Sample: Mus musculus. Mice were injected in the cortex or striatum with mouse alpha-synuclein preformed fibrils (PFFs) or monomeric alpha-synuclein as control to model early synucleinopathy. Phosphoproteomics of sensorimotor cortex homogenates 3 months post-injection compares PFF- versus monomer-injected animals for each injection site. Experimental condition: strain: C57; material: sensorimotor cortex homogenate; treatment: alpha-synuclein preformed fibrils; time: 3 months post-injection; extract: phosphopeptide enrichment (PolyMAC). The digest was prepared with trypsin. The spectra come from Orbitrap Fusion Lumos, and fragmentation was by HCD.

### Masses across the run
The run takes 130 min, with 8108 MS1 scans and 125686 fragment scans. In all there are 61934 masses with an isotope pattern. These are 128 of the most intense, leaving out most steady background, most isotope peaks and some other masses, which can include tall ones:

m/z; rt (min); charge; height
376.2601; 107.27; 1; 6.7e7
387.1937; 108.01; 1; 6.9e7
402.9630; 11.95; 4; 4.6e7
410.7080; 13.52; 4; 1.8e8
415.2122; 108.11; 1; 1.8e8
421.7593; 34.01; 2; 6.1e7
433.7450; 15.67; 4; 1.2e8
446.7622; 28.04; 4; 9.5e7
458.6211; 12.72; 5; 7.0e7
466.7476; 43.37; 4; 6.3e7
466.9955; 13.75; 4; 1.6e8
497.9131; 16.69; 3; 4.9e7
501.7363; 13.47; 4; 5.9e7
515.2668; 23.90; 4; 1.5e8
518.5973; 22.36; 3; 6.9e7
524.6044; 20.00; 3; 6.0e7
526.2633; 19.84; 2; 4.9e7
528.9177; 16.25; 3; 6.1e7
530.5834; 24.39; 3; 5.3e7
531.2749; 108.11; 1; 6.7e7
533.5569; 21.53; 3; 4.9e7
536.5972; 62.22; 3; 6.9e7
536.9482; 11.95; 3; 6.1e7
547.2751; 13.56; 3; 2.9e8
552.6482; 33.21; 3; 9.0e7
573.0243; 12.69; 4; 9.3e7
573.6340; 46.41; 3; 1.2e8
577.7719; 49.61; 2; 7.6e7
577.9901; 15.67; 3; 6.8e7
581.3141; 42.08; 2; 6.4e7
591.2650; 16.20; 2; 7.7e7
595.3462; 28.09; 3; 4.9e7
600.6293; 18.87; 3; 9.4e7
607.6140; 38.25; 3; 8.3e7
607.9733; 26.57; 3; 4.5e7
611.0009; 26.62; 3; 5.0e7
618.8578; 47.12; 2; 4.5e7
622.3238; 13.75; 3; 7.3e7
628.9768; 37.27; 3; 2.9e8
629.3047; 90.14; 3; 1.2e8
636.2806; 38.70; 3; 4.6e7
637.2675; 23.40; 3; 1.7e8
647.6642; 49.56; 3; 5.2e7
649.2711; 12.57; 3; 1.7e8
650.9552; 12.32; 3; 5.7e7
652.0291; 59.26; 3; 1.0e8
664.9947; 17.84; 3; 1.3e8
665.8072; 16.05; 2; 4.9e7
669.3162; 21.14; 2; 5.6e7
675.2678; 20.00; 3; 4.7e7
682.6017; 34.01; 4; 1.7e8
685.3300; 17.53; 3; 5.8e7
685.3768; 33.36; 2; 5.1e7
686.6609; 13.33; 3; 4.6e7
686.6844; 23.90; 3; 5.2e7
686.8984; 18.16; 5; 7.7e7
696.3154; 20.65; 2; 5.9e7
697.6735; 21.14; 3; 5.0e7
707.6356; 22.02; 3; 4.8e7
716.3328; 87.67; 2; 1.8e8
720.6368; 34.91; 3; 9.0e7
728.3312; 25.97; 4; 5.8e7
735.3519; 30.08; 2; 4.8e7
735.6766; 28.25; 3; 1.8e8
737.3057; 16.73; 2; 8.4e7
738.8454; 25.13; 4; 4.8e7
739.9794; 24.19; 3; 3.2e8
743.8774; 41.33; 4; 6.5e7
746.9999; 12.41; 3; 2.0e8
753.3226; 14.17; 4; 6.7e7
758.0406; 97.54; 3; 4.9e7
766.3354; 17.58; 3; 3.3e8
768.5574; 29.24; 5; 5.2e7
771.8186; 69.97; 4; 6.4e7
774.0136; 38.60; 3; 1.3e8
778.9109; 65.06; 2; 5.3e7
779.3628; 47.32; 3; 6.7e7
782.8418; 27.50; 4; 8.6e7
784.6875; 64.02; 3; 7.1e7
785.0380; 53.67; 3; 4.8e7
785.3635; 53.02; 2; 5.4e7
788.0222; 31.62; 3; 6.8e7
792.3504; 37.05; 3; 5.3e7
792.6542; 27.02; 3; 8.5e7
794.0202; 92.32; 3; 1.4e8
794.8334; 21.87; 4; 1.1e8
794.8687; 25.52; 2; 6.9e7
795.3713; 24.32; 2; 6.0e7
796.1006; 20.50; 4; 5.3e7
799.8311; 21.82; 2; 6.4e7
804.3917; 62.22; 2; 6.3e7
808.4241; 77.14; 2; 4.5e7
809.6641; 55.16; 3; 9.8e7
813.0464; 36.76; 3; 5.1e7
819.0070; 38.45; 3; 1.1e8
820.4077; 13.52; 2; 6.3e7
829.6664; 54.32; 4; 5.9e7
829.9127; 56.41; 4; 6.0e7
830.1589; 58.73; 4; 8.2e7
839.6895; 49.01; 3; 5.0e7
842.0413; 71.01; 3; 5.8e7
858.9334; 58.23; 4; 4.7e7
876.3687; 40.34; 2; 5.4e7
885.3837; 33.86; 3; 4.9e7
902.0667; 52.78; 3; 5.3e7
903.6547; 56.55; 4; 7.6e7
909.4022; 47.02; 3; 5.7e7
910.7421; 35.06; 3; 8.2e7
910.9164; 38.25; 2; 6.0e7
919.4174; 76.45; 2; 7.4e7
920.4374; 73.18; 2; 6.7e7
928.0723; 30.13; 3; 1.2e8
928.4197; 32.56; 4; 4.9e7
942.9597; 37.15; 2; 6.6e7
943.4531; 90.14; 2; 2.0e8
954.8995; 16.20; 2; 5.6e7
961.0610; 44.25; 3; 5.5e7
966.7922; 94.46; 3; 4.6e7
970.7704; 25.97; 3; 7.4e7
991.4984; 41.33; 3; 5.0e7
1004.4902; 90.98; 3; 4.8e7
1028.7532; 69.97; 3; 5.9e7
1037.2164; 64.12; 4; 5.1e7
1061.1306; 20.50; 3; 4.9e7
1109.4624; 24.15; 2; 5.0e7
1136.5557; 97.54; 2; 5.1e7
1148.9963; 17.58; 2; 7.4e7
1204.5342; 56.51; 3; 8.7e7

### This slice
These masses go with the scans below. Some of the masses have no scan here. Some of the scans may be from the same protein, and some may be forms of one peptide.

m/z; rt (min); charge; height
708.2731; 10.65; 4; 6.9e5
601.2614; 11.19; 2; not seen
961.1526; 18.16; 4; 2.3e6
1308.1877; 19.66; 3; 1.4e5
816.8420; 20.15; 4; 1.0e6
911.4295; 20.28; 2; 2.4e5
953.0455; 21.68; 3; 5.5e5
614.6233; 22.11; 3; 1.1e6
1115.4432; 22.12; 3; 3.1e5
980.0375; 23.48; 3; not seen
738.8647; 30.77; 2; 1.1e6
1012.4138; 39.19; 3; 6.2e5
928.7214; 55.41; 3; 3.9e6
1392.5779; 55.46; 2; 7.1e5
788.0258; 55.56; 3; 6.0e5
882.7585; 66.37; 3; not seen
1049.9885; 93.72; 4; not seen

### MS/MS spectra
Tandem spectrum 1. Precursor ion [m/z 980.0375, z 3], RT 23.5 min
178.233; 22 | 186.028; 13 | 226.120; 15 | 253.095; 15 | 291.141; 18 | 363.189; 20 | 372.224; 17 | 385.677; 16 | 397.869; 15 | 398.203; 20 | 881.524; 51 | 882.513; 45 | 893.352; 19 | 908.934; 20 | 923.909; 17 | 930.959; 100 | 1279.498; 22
First choice: SGDET(ph)PGS(ph)EAPGDKAVEEQGDDQDSEK with an M+1 precursor
How sure: 0.25
Close rivals: S(ph)GDET(ph)PGSEAPGDKAVEEQGDDQDSEK with an M+1 precursor (confidence 0.25); S(ph)GDETPGS(ph)EAPGDKAVEEQGDDQDSEK with an M+1 precursor (confidence 0.05)
The doubt is over which residue is modified.
Ions assigned, assuming the first:
363.189 y3
893.352 y8
923.909 y17²⁺
1279.498 y11

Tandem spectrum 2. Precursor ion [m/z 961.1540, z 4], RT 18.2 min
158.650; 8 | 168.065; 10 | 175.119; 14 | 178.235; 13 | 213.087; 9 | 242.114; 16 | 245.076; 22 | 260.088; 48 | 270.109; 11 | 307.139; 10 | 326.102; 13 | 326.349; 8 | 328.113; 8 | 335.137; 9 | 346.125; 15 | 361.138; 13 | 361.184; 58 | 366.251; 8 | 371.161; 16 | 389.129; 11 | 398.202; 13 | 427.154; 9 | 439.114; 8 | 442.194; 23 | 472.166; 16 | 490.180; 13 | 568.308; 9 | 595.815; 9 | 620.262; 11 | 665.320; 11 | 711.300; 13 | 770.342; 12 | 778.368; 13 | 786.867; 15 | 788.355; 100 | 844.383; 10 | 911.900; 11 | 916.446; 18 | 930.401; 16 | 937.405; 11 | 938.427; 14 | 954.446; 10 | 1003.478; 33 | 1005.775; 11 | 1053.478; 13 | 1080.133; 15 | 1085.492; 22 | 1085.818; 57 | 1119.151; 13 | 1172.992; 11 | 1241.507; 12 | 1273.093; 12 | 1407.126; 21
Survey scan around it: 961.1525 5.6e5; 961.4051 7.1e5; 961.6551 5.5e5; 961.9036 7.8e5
First choice: SGDETPGSEAPGDKAVEEQGDDQDS(ph)EKSKPAGSDGER
How sure: 0.85
Ions assigned:
175.119 y1
242.114 int PGS
245.076 int DE
260.088 b3
270.109 int PGD
328.113 int DET-H2O
346.125 int DET
361.184 y3
389.129 b4
398.202 int PGDK
442.194 int PGSEA
472.166 b5-H2O
490.180 b5
568.308 int PGDKAV
620.262 y6
665.320 y13-H3PO4²⁺
770.342 y8-H2O
786.867 y15-H3PO4²⁺
788.355 y8
844.383 y16-H3PO4²⁺
916.446 y9
930.401 y18-H3PO4²⁺
1003.478 y10
1407.126 y27-H3PO4²⁺

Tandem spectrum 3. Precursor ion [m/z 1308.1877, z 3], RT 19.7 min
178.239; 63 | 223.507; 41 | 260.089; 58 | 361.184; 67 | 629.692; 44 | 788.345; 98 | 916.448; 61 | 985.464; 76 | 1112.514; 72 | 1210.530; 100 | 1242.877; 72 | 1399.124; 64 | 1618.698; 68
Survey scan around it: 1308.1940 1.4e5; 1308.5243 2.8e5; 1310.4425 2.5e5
First choice: SGDET(ph)PGSEAPGDKAVEEQGDDQDSEKS(ph)KPAGSDGER with an M+1 precursor
How sure: 0.15
Close rivals: SGDET(ph)PGSEAPGDKAVEEQGDDQDS(ph)EKSKPAGSDGER with an M+1 precursor (confidence 0.10); SGDET(ph)PGS(ph)EAPGDKAVEEQGDDQDSEKSKPAGSDGER with an M+1 precursor (confidence 0.10); SGDETPGS(ph)EAPGDKAVEEQGDDQDSEKS(ph)KPAGSDGER with an M+1 precursor (confidence 0.05)
The doubt is over which residue is modified.
Ions assigned, assuming the first:
260.089 b3
361.184 y3
788.345 y8
916.448 y9
985.464 y10-H3PO4

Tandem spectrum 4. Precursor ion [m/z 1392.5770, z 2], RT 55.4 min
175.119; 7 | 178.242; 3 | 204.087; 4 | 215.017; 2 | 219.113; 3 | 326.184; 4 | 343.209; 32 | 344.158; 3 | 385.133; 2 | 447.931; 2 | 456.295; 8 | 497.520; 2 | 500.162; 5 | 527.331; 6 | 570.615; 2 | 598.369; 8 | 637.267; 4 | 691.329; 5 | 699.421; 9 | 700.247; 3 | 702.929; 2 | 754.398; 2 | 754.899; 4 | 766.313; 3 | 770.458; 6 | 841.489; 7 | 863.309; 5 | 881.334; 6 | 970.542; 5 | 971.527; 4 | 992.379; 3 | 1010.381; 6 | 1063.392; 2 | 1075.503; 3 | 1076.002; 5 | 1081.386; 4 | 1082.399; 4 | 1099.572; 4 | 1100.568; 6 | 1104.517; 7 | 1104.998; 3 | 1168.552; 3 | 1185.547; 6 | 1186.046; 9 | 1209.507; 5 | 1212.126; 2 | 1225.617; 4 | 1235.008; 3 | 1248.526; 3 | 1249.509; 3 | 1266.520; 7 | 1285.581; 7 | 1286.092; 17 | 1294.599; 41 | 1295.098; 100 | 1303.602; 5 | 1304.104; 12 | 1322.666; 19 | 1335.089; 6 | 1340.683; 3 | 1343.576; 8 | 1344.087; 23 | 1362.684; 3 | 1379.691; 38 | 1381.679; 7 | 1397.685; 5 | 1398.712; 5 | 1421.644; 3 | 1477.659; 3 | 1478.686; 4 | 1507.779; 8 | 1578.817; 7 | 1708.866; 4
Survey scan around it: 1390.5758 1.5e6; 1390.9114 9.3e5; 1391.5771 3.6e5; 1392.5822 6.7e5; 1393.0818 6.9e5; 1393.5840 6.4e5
First choice: AFYGS(ph)EEDEAKGPGS(ph)EEAATAALPAR
How sure: 0.99
Ions assigned:
175.119 y1
219.113 b2
326.184 y3-NH3
343.209 y3
456.295 y4
527.331 y5
598.369 y6
637.267 b6-H3PO4
699.421 y7
754.398 y16-H3PO4²⁺
754.899 y16-H3PO4²⁺ isotope
766.313 b7-H3PO4
770.458 y8
841.489 y9
881.334 b8-H3PO4
970.542 y10
1010.381 b9-H3PO4
1099.572 y11
1209.507 b11-H3PO4
1225.617 y13-H3PO4
1266.520 b12-H3PO4
1322.666 y14-H3PO4
1343.576 prec-H3PO4²⁺
1344.087 prec-H3PO4²⁺ isotope
1379.691 y15-H3PO4
1477.659 y15
1507.779 y16-H3PO4
1578.817 y17-H3PO4

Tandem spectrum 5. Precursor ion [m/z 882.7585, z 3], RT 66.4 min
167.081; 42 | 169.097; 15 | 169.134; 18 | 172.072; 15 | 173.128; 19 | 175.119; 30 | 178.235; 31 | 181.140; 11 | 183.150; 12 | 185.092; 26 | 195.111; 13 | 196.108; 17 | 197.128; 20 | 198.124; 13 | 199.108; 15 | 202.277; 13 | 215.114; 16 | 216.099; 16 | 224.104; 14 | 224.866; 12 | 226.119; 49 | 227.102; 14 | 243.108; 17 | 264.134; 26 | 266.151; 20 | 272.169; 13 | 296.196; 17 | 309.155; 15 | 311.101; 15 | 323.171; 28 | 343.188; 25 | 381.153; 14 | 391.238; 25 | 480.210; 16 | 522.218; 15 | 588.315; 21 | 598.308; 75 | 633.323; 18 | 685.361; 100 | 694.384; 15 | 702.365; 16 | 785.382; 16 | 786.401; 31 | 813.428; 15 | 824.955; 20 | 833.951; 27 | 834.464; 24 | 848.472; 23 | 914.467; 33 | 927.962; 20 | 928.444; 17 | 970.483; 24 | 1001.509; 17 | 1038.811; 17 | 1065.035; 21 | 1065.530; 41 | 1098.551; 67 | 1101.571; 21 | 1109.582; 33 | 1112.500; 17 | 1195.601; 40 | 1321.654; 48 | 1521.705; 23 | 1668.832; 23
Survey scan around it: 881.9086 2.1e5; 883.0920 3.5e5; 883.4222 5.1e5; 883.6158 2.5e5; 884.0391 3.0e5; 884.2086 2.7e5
First choice: GGGASSPAPVVFTVGS(ph)PPSGATPPQSTR
How sure: 0.80
Close rivals: GGGASS(ph)PAPVVFTVGSPPSGATPPQSTR (confidence 0.05)
The doubt is over which residue is modified.
Ions assigned, assuming the first:
172.072 b3
175.119 y1
215.114 a4
216.099 int GAS
243.108 b4
266.151 int PAP
296.196 int PVV
323.171 int PPQ
343.188 y6²⁺
588.315 y5
598.308 y12²⁺
685.361 y6
786.401 y7
914.467 y9
1001.509 y10
1098.551 y11
1195.601 y12
1321.654 y14-H3PO4
1668.832 y17-H3PO4

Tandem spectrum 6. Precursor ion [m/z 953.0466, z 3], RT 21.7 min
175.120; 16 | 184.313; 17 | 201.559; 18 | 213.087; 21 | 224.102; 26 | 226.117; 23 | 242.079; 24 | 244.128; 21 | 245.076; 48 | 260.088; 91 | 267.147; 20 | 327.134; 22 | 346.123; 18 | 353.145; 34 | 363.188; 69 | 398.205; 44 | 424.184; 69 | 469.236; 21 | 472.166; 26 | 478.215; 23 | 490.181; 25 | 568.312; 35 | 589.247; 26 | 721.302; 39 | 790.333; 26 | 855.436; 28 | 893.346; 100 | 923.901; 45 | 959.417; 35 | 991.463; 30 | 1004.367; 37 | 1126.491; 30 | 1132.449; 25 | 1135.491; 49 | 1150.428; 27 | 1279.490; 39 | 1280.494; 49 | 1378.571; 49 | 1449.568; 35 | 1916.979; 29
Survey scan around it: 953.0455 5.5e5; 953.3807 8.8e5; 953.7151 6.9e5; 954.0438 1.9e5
First choice: SGDETPGS(ph)EAPGDKAVEEQGDDQDSEK
How sure: 0.90
Ions assigned:
226.117 int APG
242.079 b3-H2O
244.128 int DK
245.076 int DE
260.088 b3
346.123 int DET
363.188 y3
398.205 int PGDK
472.166 b5-H2O
478.215 y4
490.181 b5
568.312 int PGDKAV
589.247 y5-NH3
721.302 y6
893.346 y8
923.901 y17²⁺
959.417 y18²⁺
1132.449 y10-H2O
1135.491 y22-H3PO4²⁺
1279.490 y11
1280.494 y11 isotope
1378.571 y12

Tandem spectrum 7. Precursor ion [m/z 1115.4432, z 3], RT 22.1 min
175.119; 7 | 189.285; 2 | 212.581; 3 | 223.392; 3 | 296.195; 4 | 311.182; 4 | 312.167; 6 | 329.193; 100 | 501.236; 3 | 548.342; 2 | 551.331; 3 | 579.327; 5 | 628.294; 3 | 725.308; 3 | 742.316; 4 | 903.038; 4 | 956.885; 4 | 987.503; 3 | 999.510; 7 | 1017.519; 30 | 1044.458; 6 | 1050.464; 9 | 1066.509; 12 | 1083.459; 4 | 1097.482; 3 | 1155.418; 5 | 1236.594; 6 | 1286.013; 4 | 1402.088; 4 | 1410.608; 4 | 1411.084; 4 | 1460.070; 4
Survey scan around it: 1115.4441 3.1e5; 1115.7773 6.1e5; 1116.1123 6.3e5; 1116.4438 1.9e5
First choice: LSLQHTQQNADGQEDGESERNS(ph)DGS(ph)GDPGR
How sure: 0.30
Close rivals: LSLQHTQQNADGQEDGES(ph)ERNSDGS(ph)GDPGR (confidence 0.20); LSLQHTQQNADGQEDGES(ph)ERNS(ph)DGSGDPGR (confidence 0.05)
The doubt is over which residue is modified.
Ions assigned, assuming the first:
175.119 y1
296.195 b3-H2O
311.182 y3-H2O
312.167 y3-NH3
329.193 y3
501.236 y5
551.331 a5
579.327 b5
742.316 y8-H3PO4
1236.594 b11

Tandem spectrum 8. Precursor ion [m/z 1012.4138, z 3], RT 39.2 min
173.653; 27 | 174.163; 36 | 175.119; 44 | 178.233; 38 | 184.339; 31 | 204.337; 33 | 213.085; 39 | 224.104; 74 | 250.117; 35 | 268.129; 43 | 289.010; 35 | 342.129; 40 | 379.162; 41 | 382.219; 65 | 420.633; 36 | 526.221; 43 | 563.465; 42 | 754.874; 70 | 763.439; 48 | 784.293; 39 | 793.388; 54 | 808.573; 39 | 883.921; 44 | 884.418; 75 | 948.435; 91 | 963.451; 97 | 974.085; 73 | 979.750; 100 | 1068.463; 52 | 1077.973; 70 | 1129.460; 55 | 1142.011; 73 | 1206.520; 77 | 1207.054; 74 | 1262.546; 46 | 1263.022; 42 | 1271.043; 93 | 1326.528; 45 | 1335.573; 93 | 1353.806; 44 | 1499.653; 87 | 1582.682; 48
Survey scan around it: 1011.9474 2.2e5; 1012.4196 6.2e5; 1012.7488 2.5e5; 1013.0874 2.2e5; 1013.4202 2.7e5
First choice: S(ph)PTEEEEEEEEEGEETISEPRPHTR
How sure: 0.85
Ions assigned:
175.119 y1
268.129 b3-H3PO4
382.219 y6²⁺
526.221 b5-H3PO4
754.874 y13²⁺
763.439 y6
784.293 b7-H3PO4
883.921 y15²⁺
884.418 y15²⁺ isotope
948.435 y16²⁺
979.750 prec-H3PO4³⁺
1068.463 y18-H2O²⁺
1142.011 y19²⁺
1206.520 y20²⁺
1262.546 y21-NH3²⁺
1263.022 b22-H3PO4²⁺
1271.043 y21²⁺
1335.573 y22²⁺

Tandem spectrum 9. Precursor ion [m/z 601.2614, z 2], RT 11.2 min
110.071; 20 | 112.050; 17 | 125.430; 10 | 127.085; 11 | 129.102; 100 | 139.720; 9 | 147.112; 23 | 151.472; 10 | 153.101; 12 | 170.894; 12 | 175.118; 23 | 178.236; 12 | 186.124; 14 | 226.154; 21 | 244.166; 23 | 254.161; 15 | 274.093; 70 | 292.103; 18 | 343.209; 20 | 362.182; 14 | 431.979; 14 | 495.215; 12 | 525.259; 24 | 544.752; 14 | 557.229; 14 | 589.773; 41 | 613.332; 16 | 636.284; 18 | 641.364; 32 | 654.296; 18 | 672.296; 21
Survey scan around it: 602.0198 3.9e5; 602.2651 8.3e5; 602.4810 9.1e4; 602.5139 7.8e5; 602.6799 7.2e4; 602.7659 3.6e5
First choice: unidentified

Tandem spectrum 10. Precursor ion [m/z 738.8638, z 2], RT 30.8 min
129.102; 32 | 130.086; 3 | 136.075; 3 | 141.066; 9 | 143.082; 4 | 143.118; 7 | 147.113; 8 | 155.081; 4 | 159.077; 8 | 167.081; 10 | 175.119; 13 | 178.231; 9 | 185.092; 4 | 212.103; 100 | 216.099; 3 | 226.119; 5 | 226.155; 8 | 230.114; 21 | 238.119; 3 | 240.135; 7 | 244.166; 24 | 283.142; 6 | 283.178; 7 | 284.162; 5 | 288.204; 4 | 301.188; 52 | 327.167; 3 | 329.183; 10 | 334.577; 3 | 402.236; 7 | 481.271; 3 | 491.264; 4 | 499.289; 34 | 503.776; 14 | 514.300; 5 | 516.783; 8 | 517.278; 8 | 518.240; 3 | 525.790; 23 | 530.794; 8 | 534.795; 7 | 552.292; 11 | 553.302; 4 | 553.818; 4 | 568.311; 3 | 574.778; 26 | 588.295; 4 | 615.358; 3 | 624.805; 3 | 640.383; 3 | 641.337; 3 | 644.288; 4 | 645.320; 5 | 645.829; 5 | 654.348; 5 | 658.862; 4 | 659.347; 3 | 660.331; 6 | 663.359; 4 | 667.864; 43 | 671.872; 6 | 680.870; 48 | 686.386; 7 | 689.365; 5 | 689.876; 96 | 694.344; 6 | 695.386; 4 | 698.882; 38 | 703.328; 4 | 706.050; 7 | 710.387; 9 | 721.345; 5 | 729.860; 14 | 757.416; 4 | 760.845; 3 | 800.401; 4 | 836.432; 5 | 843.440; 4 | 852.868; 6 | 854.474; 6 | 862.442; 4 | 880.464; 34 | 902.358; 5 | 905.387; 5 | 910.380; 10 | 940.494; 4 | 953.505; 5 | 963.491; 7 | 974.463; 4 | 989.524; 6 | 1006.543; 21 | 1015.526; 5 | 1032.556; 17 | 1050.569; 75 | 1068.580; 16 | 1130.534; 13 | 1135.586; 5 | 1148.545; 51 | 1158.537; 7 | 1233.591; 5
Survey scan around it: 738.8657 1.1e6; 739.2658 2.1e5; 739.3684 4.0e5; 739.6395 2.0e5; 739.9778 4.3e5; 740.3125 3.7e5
First choice: GTAVPQRTS(ph)PTGPK
How sure: 0.85
Close rivals: GTAVPQRT(ph)SPTGPK (confidence 0.15)
The doubt is over which residue is modified.
Ions assigned, assuming the first:
129.102 y1-H2O
130.086 y1-NH3
141.066 b2-H2O
147.113 y1
155.081 int GP
159.077 b2
212.103 b3-H2O
226.119 int PQ
226.155 y2-H2O
230.114 b3
244.166 y2
283.178 y3-H2O
284.162 y3-NH3
301.188 y3
329.183 b4
402.236 y4
499.289 y5
525.790 y10-H3PO4²⁺
568.311 y6-H3PO4
574.778 y10²⁺
689.876 prec-H3PO4²⁺
729.860 prec-H2O²⁺
880.464 b9-H3PO4
1050.569 y10-H3PO4
1130.534 y10-H2O
1135.586 b12-H3PO4
1148.545 y10
1158.537 b11-H2O

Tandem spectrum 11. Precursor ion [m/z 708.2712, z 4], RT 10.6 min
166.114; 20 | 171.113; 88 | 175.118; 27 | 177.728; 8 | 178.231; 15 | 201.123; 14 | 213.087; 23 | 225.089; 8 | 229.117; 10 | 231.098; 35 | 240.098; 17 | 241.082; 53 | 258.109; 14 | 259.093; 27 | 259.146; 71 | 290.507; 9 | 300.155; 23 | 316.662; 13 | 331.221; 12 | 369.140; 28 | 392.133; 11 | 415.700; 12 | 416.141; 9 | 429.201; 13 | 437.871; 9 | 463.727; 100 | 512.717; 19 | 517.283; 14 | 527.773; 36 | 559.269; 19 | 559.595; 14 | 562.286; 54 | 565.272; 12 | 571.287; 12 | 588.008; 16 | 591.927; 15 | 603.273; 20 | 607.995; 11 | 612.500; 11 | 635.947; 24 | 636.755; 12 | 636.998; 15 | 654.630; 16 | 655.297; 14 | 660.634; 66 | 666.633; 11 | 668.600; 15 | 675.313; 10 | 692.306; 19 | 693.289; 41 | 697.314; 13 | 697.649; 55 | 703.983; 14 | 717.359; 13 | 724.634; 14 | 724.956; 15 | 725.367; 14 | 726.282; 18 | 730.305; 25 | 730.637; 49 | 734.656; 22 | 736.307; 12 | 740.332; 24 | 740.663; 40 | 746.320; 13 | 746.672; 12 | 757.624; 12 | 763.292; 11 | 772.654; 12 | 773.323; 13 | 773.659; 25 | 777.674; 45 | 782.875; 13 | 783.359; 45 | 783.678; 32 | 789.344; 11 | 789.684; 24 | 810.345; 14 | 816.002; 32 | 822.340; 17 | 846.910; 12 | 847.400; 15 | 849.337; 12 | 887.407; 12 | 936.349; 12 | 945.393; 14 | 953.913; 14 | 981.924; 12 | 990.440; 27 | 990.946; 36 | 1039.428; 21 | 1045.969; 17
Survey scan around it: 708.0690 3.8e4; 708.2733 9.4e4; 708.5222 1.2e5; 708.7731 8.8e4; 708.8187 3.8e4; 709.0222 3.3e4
First choice: AVEEQGDDQDS(ph)EKS(ph)KPAGS(ph)DGERR
How sure: 0.25
Ions assigned:
166.114 y2²⁺
171.113 b2
175.118 y1
259.146 y4²⁺
300.155 b3
316.662 y5²⁺
331.221 y2
416.141 int QGDD
429.201 b4
463.727 y9-H3PO4²⁺
512.717 y9²⁺
517.283 y4
527.773 y10-H3PO4²⁺
675.313 y12-H3PO4²⁺

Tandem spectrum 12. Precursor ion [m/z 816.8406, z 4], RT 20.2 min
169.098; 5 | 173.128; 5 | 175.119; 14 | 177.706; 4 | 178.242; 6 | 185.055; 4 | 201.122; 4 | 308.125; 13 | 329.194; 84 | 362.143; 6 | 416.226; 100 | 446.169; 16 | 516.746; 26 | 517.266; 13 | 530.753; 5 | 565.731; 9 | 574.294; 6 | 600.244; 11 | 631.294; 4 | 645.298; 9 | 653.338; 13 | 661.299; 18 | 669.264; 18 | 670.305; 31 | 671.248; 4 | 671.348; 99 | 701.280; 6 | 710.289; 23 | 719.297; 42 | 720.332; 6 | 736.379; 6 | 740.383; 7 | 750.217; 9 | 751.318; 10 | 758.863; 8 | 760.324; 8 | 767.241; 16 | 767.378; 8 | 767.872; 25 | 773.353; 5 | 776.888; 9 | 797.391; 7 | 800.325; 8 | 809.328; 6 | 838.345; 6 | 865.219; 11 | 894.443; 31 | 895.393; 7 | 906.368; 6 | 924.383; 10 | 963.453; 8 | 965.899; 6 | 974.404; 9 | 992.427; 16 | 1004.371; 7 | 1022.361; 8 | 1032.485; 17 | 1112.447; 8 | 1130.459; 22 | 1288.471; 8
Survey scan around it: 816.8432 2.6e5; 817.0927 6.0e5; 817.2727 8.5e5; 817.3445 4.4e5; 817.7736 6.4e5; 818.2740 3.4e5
First choice: LSLQHTQQNADGQEDGES(ph)ERNSDGSGDPGR
How sure: 0.30
Close rivals: LSLQHTQQNADGQEDGESERNS(ph)DGSGDPGR (confidence 0.25)
The doubt is over which residue is modified.
Ions assigned, assuming the first:
173.128 a2
175.119 y1
201.122 b2
329.194 y3
517.266 b9-NH3²⁺
645.298 y7
751.318 y15-H3PO4²⁺
760.324 y8
965.899 y19-H3PO4²⁺

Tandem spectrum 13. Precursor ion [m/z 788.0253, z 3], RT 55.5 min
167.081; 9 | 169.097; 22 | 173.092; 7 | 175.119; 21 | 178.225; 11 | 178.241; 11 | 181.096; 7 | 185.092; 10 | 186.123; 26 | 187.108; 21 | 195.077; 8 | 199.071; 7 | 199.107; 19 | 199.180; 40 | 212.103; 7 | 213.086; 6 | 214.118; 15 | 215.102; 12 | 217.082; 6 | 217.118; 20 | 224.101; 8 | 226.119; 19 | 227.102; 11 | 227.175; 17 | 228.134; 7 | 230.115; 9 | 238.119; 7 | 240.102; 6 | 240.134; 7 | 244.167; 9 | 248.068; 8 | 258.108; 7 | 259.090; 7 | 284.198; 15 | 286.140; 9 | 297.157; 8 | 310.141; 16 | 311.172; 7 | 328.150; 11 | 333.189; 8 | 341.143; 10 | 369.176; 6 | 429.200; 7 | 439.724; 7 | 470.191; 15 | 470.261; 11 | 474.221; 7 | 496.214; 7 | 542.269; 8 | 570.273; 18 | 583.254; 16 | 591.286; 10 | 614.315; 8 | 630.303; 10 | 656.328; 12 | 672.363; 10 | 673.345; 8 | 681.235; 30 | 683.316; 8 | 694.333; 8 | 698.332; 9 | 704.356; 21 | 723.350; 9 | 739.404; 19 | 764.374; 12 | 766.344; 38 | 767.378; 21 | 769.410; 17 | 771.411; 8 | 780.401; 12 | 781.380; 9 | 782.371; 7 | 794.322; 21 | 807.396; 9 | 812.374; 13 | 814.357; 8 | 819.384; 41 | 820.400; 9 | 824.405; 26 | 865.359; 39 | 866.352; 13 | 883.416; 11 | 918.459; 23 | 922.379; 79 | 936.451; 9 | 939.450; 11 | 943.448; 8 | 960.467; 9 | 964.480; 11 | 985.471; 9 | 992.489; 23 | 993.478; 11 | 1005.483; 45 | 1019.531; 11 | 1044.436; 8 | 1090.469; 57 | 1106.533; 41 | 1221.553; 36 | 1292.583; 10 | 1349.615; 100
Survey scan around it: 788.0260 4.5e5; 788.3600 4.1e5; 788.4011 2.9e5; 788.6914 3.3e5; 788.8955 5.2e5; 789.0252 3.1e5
First choice: RGS(ph)GQDLAGPAPETLEQTEGATP
How sure: 0.90
Ions assigned:
199.107 y2-H2O
212.103 int GAT-H2O
217.118 y2
226.119 int AGP
230.115 int GAT
258.108 int EGA
297.157 int AGPA
310.141 int PET-H2O
328.150 int PET
474.221 y5
583.254 b6-H3PO4
681.235 b6
698.332 int PETLEQ
767.378 b8-H3PO4
781.380 b16-H3PO4²⁺
794.322 b7
814.357 y8-H2O
824.405 b9-H3PO4
865.359 b8
922.379 b9
960.467 b19-H3PO4²⁺
992.489 b11-H3PO4
1090.469 b11

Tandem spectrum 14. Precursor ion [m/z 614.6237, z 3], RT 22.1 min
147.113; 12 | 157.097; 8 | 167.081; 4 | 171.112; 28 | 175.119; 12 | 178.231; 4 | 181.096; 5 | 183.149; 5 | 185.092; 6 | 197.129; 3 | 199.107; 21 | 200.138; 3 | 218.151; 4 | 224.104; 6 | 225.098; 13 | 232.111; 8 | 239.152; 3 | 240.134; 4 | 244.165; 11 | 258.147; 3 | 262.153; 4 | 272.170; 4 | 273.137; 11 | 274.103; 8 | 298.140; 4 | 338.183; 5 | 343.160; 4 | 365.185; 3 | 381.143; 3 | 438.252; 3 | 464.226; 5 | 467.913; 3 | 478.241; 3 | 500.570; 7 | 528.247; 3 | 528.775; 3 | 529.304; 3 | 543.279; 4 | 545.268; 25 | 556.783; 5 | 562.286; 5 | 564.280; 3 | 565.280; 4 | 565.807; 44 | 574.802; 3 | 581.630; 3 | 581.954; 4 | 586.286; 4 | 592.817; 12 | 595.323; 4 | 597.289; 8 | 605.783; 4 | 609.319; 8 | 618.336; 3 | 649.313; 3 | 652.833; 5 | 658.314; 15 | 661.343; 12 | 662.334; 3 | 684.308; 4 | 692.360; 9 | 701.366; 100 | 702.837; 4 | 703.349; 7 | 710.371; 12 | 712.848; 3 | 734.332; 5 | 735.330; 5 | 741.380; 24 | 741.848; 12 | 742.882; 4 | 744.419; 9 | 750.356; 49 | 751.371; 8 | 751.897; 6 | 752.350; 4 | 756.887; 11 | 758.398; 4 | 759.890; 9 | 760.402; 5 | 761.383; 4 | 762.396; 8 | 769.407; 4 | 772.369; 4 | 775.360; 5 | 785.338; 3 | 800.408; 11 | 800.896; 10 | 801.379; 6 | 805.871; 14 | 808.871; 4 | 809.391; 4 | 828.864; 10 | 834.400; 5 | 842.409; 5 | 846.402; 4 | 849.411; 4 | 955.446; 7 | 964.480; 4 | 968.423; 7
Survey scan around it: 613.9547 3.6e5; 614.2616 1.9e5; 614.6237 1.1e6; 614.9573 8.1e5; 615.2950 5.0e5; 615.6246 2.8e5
First choice: GSPTPSPRPGS(ph)PVPGSER
How sure: 0.98
Ions assigned:
175.119 y1
224.104 b3-H2O
273.137 y5²⁺
274.103 int GSE
343.160 b4
528.247 y5-NH3
545.268 y5
581.954 prec-H3PO4³⁺
609.319 y12-H3PO4²⁺
649.313 b13²⁺
652.833 y13-H3PO4²⁺
658.314 y12²⁺
701.366 y14-H3PO4²⁺
741.380 y7
741.848 y14-NH3²⁺
750.356 y14²⁺
751.897 y15-H3PO4²⁺
762.396 b8-H2O
800.408 y16-H3PO4²⁺
849.411 y16²⁺
964.480 y10-H3PO4

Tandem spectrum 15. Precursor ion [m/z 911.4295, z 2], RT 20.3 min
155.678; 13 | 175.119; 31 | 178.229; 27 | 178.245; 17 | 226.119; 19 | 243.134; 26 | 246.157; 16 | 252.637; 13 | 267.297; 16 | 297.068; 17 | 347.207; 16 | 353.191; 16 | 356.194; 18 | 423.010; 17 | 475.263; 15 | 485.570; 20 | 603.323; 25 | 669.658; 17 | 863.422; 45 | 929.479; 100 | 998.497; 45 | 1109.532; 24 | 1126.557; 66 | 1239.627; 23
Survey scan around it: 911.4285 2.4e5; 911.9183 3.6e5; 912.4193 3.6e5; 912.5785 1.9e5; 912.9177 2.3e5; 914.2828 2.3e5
First choice: IEQNLQS(ph)PTQQQTAR
How sure: 0.99
Ions assigned:
175.119 y1
243.134 b2
246.157 y2
347.207 y3
356.194 int QNL
475.263 y4
603.323 y5
929.479 y8
998.497 y9-H3PO4
1126.557 y10-H3PO4

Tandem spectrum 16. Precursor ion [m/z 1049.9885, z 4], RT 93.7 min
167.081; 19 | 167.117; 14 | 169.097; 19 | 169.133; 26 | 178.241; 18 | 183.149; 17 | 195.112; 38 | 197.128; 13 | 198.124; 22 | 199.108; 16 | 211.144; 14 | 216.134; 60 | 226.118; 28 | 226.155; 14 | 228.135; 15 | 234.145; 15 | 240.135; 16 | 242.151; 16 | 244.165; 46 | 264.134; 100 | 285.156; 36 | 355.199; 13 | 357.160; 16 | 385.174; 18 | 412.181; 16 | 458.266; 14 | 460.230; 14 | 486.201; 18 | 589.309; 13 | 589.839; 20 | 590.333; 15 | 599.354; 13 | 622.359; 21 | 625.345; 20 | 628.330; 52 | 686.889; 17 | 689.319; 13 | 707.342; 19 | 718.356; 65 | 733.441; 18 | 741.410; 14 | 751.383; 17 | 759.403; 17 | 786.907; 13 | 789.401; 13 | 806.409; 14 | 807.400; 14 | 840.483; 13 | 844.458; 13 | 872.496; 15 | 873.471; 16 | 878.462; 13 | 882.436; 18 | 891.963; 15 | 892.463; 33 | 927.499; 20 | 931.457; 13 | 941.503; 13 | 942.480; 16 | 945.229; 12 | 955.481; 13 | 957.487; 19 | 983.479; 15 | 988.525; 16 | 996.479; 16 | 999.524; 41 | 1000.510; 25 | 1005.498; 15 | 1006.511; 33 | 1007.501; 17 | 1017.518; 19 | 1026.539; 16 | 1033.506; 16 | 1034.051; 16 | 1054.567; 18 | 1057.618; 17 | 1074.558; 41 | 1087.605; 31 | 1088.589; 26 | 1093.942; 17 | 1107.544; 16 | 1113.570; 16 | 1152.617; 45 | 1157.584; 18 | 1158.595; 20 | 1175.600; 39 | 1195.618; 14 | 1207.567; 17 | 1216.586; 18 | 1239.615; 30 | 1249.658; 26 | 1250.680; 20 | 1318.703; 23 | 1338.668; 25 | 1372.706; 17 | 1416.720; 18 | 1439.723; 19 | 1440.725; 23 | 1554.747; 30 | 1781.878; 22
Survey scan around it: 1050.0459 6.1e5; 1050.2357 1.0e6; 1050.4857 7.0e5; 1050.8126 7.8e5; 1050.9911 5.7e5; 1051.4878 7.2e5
First choice: S(ph)KSPPPPEEEAKDEEEDQTLVNLDTYTSDLHFQISK
How sure: 0.45
Close rivals: SKS(ph)PPPPEEEAKDEEEDQTLVNLDTYTSDLHFQISK (confidence 0.40)
The doubt is over which residue is modified.
Ions assigned, assuming the first:
198.124 b2-H3PO4
216.134 y2-H2O
234.145 y2
240.135 b5-H3PO4²⁺
285.156 b3-H3PO4
458.266 y4-NH3
622.359 y5
741.410 y6-H2O
759.403 y6
872.496 y7
882.436 y15-H2O²⁺
931.457 b9-H3PO4
988.525 y17-H2O²⁺
1074.558 y9
1093.942 b19-NH3²⁺
1157.584 y10-H2O
1158.595 y10-NH3
1175.600 y10
1207.567 y31³⁺
1338.668 y11
1439.723 y12
1440.725 y12 isotope
1554.747 y13
1781.878 y15

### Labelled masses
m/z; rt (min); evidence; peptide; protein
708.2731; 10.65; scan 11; AVEEQGDDQDS(ph)EKS(ph)KPAGS(ph)DGERR (only a guess); Hnrnpul2, if the peptide is right
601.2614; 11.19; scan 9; not assigned; -
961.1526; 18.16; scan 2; SGDETPGSEAPGDKAVEEQGDDQDS(ph)EKSKPAGSDGER; Hnrnpul2
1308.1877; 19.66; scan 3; SGDET(ph)PGSEAPGDKAVEEQGDDQDSEKS(ph)KPAGSDGER with an M+1 precursor (only a guess); Hnrnpul2, if the peptide is right
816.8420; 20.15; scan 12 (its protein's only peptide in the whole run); LSLQHTQQNADGQEDGES(ph)ERNSDGSGDPGR (only a guess); Nos1ap, if the peptide is right (rests on one peptide)
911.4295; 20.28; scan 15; IEQNLQS(ph)PTQQQTAR; Ulk1
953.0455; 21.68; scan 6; SGDETPGS(ph)EAPGDKAVEEQGDDQDSEK; Hnrnpul2
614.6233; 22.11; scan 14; GSPTPSPRPGS(ph)PVPGSER; Gas2l1
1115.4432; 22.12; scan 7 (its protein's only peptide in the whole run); LSLQHTQQNADGQEDGESERNS(ph)DGS(ph)GDPGR (only a guess); Nos1ap, if the peptide is right (rests on one peptide)
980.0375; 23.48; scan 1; SGDET(ph)PGS(ph)EAPGDKAVEEQGDDQDSEK with an M+1 precursor (only a guess); Hnrnpul2, if the peptide is right
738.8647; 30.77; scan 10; GTAVPQRTS(ph)PTGPK (site uncertain); Mapre3
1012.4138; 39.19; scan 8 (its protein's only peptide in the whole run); S(ph)PTEEEEEEEEEGEETISEPRPHTR; Babam1 (rests on one peptide)
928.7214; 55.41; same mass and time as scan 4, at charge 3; AFYGS(ph)EEDEAKGPGS(ph)EEAATAALPAR; Ap3b2
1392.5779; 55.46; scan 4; AFYGS(ph)EEDEAKGPGS(ph)EEAATAALPAR; Ap3b2
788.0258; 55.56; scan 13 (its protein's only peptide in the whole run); RGS(ph)GQDLAGPAPETLEQTEGATP; Pde7b (rests on one peptide)
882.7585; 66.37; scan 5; GGGASSPAPVVFTVGS(ph)PPSGATPPQSTR (site uncertain); Ulk1
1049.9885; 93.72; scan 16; S(ph)KSPPPPEEEAKDEEEDQTLVNLDTYTSDLHFQISK (site uncertain); Hnrnpul2

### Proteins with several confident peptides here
- Scans 2, 6 and 16: 3 peptides of Heterogeneous nuclear ribonucleoprotein U-like protein 2 (Hnrnpul2, Q00PI9). These scans cover residues 159-195 and 224-259 of its 745 residues. Scans 1, 3 and 11 may belong here too.
- Scans 5 and 15: 2 peptides of Serine/threonine-protein kinase ULK1 (Ulk1, O70405). These scans cover residues 444-458 and 742-769 of its 1051 residues.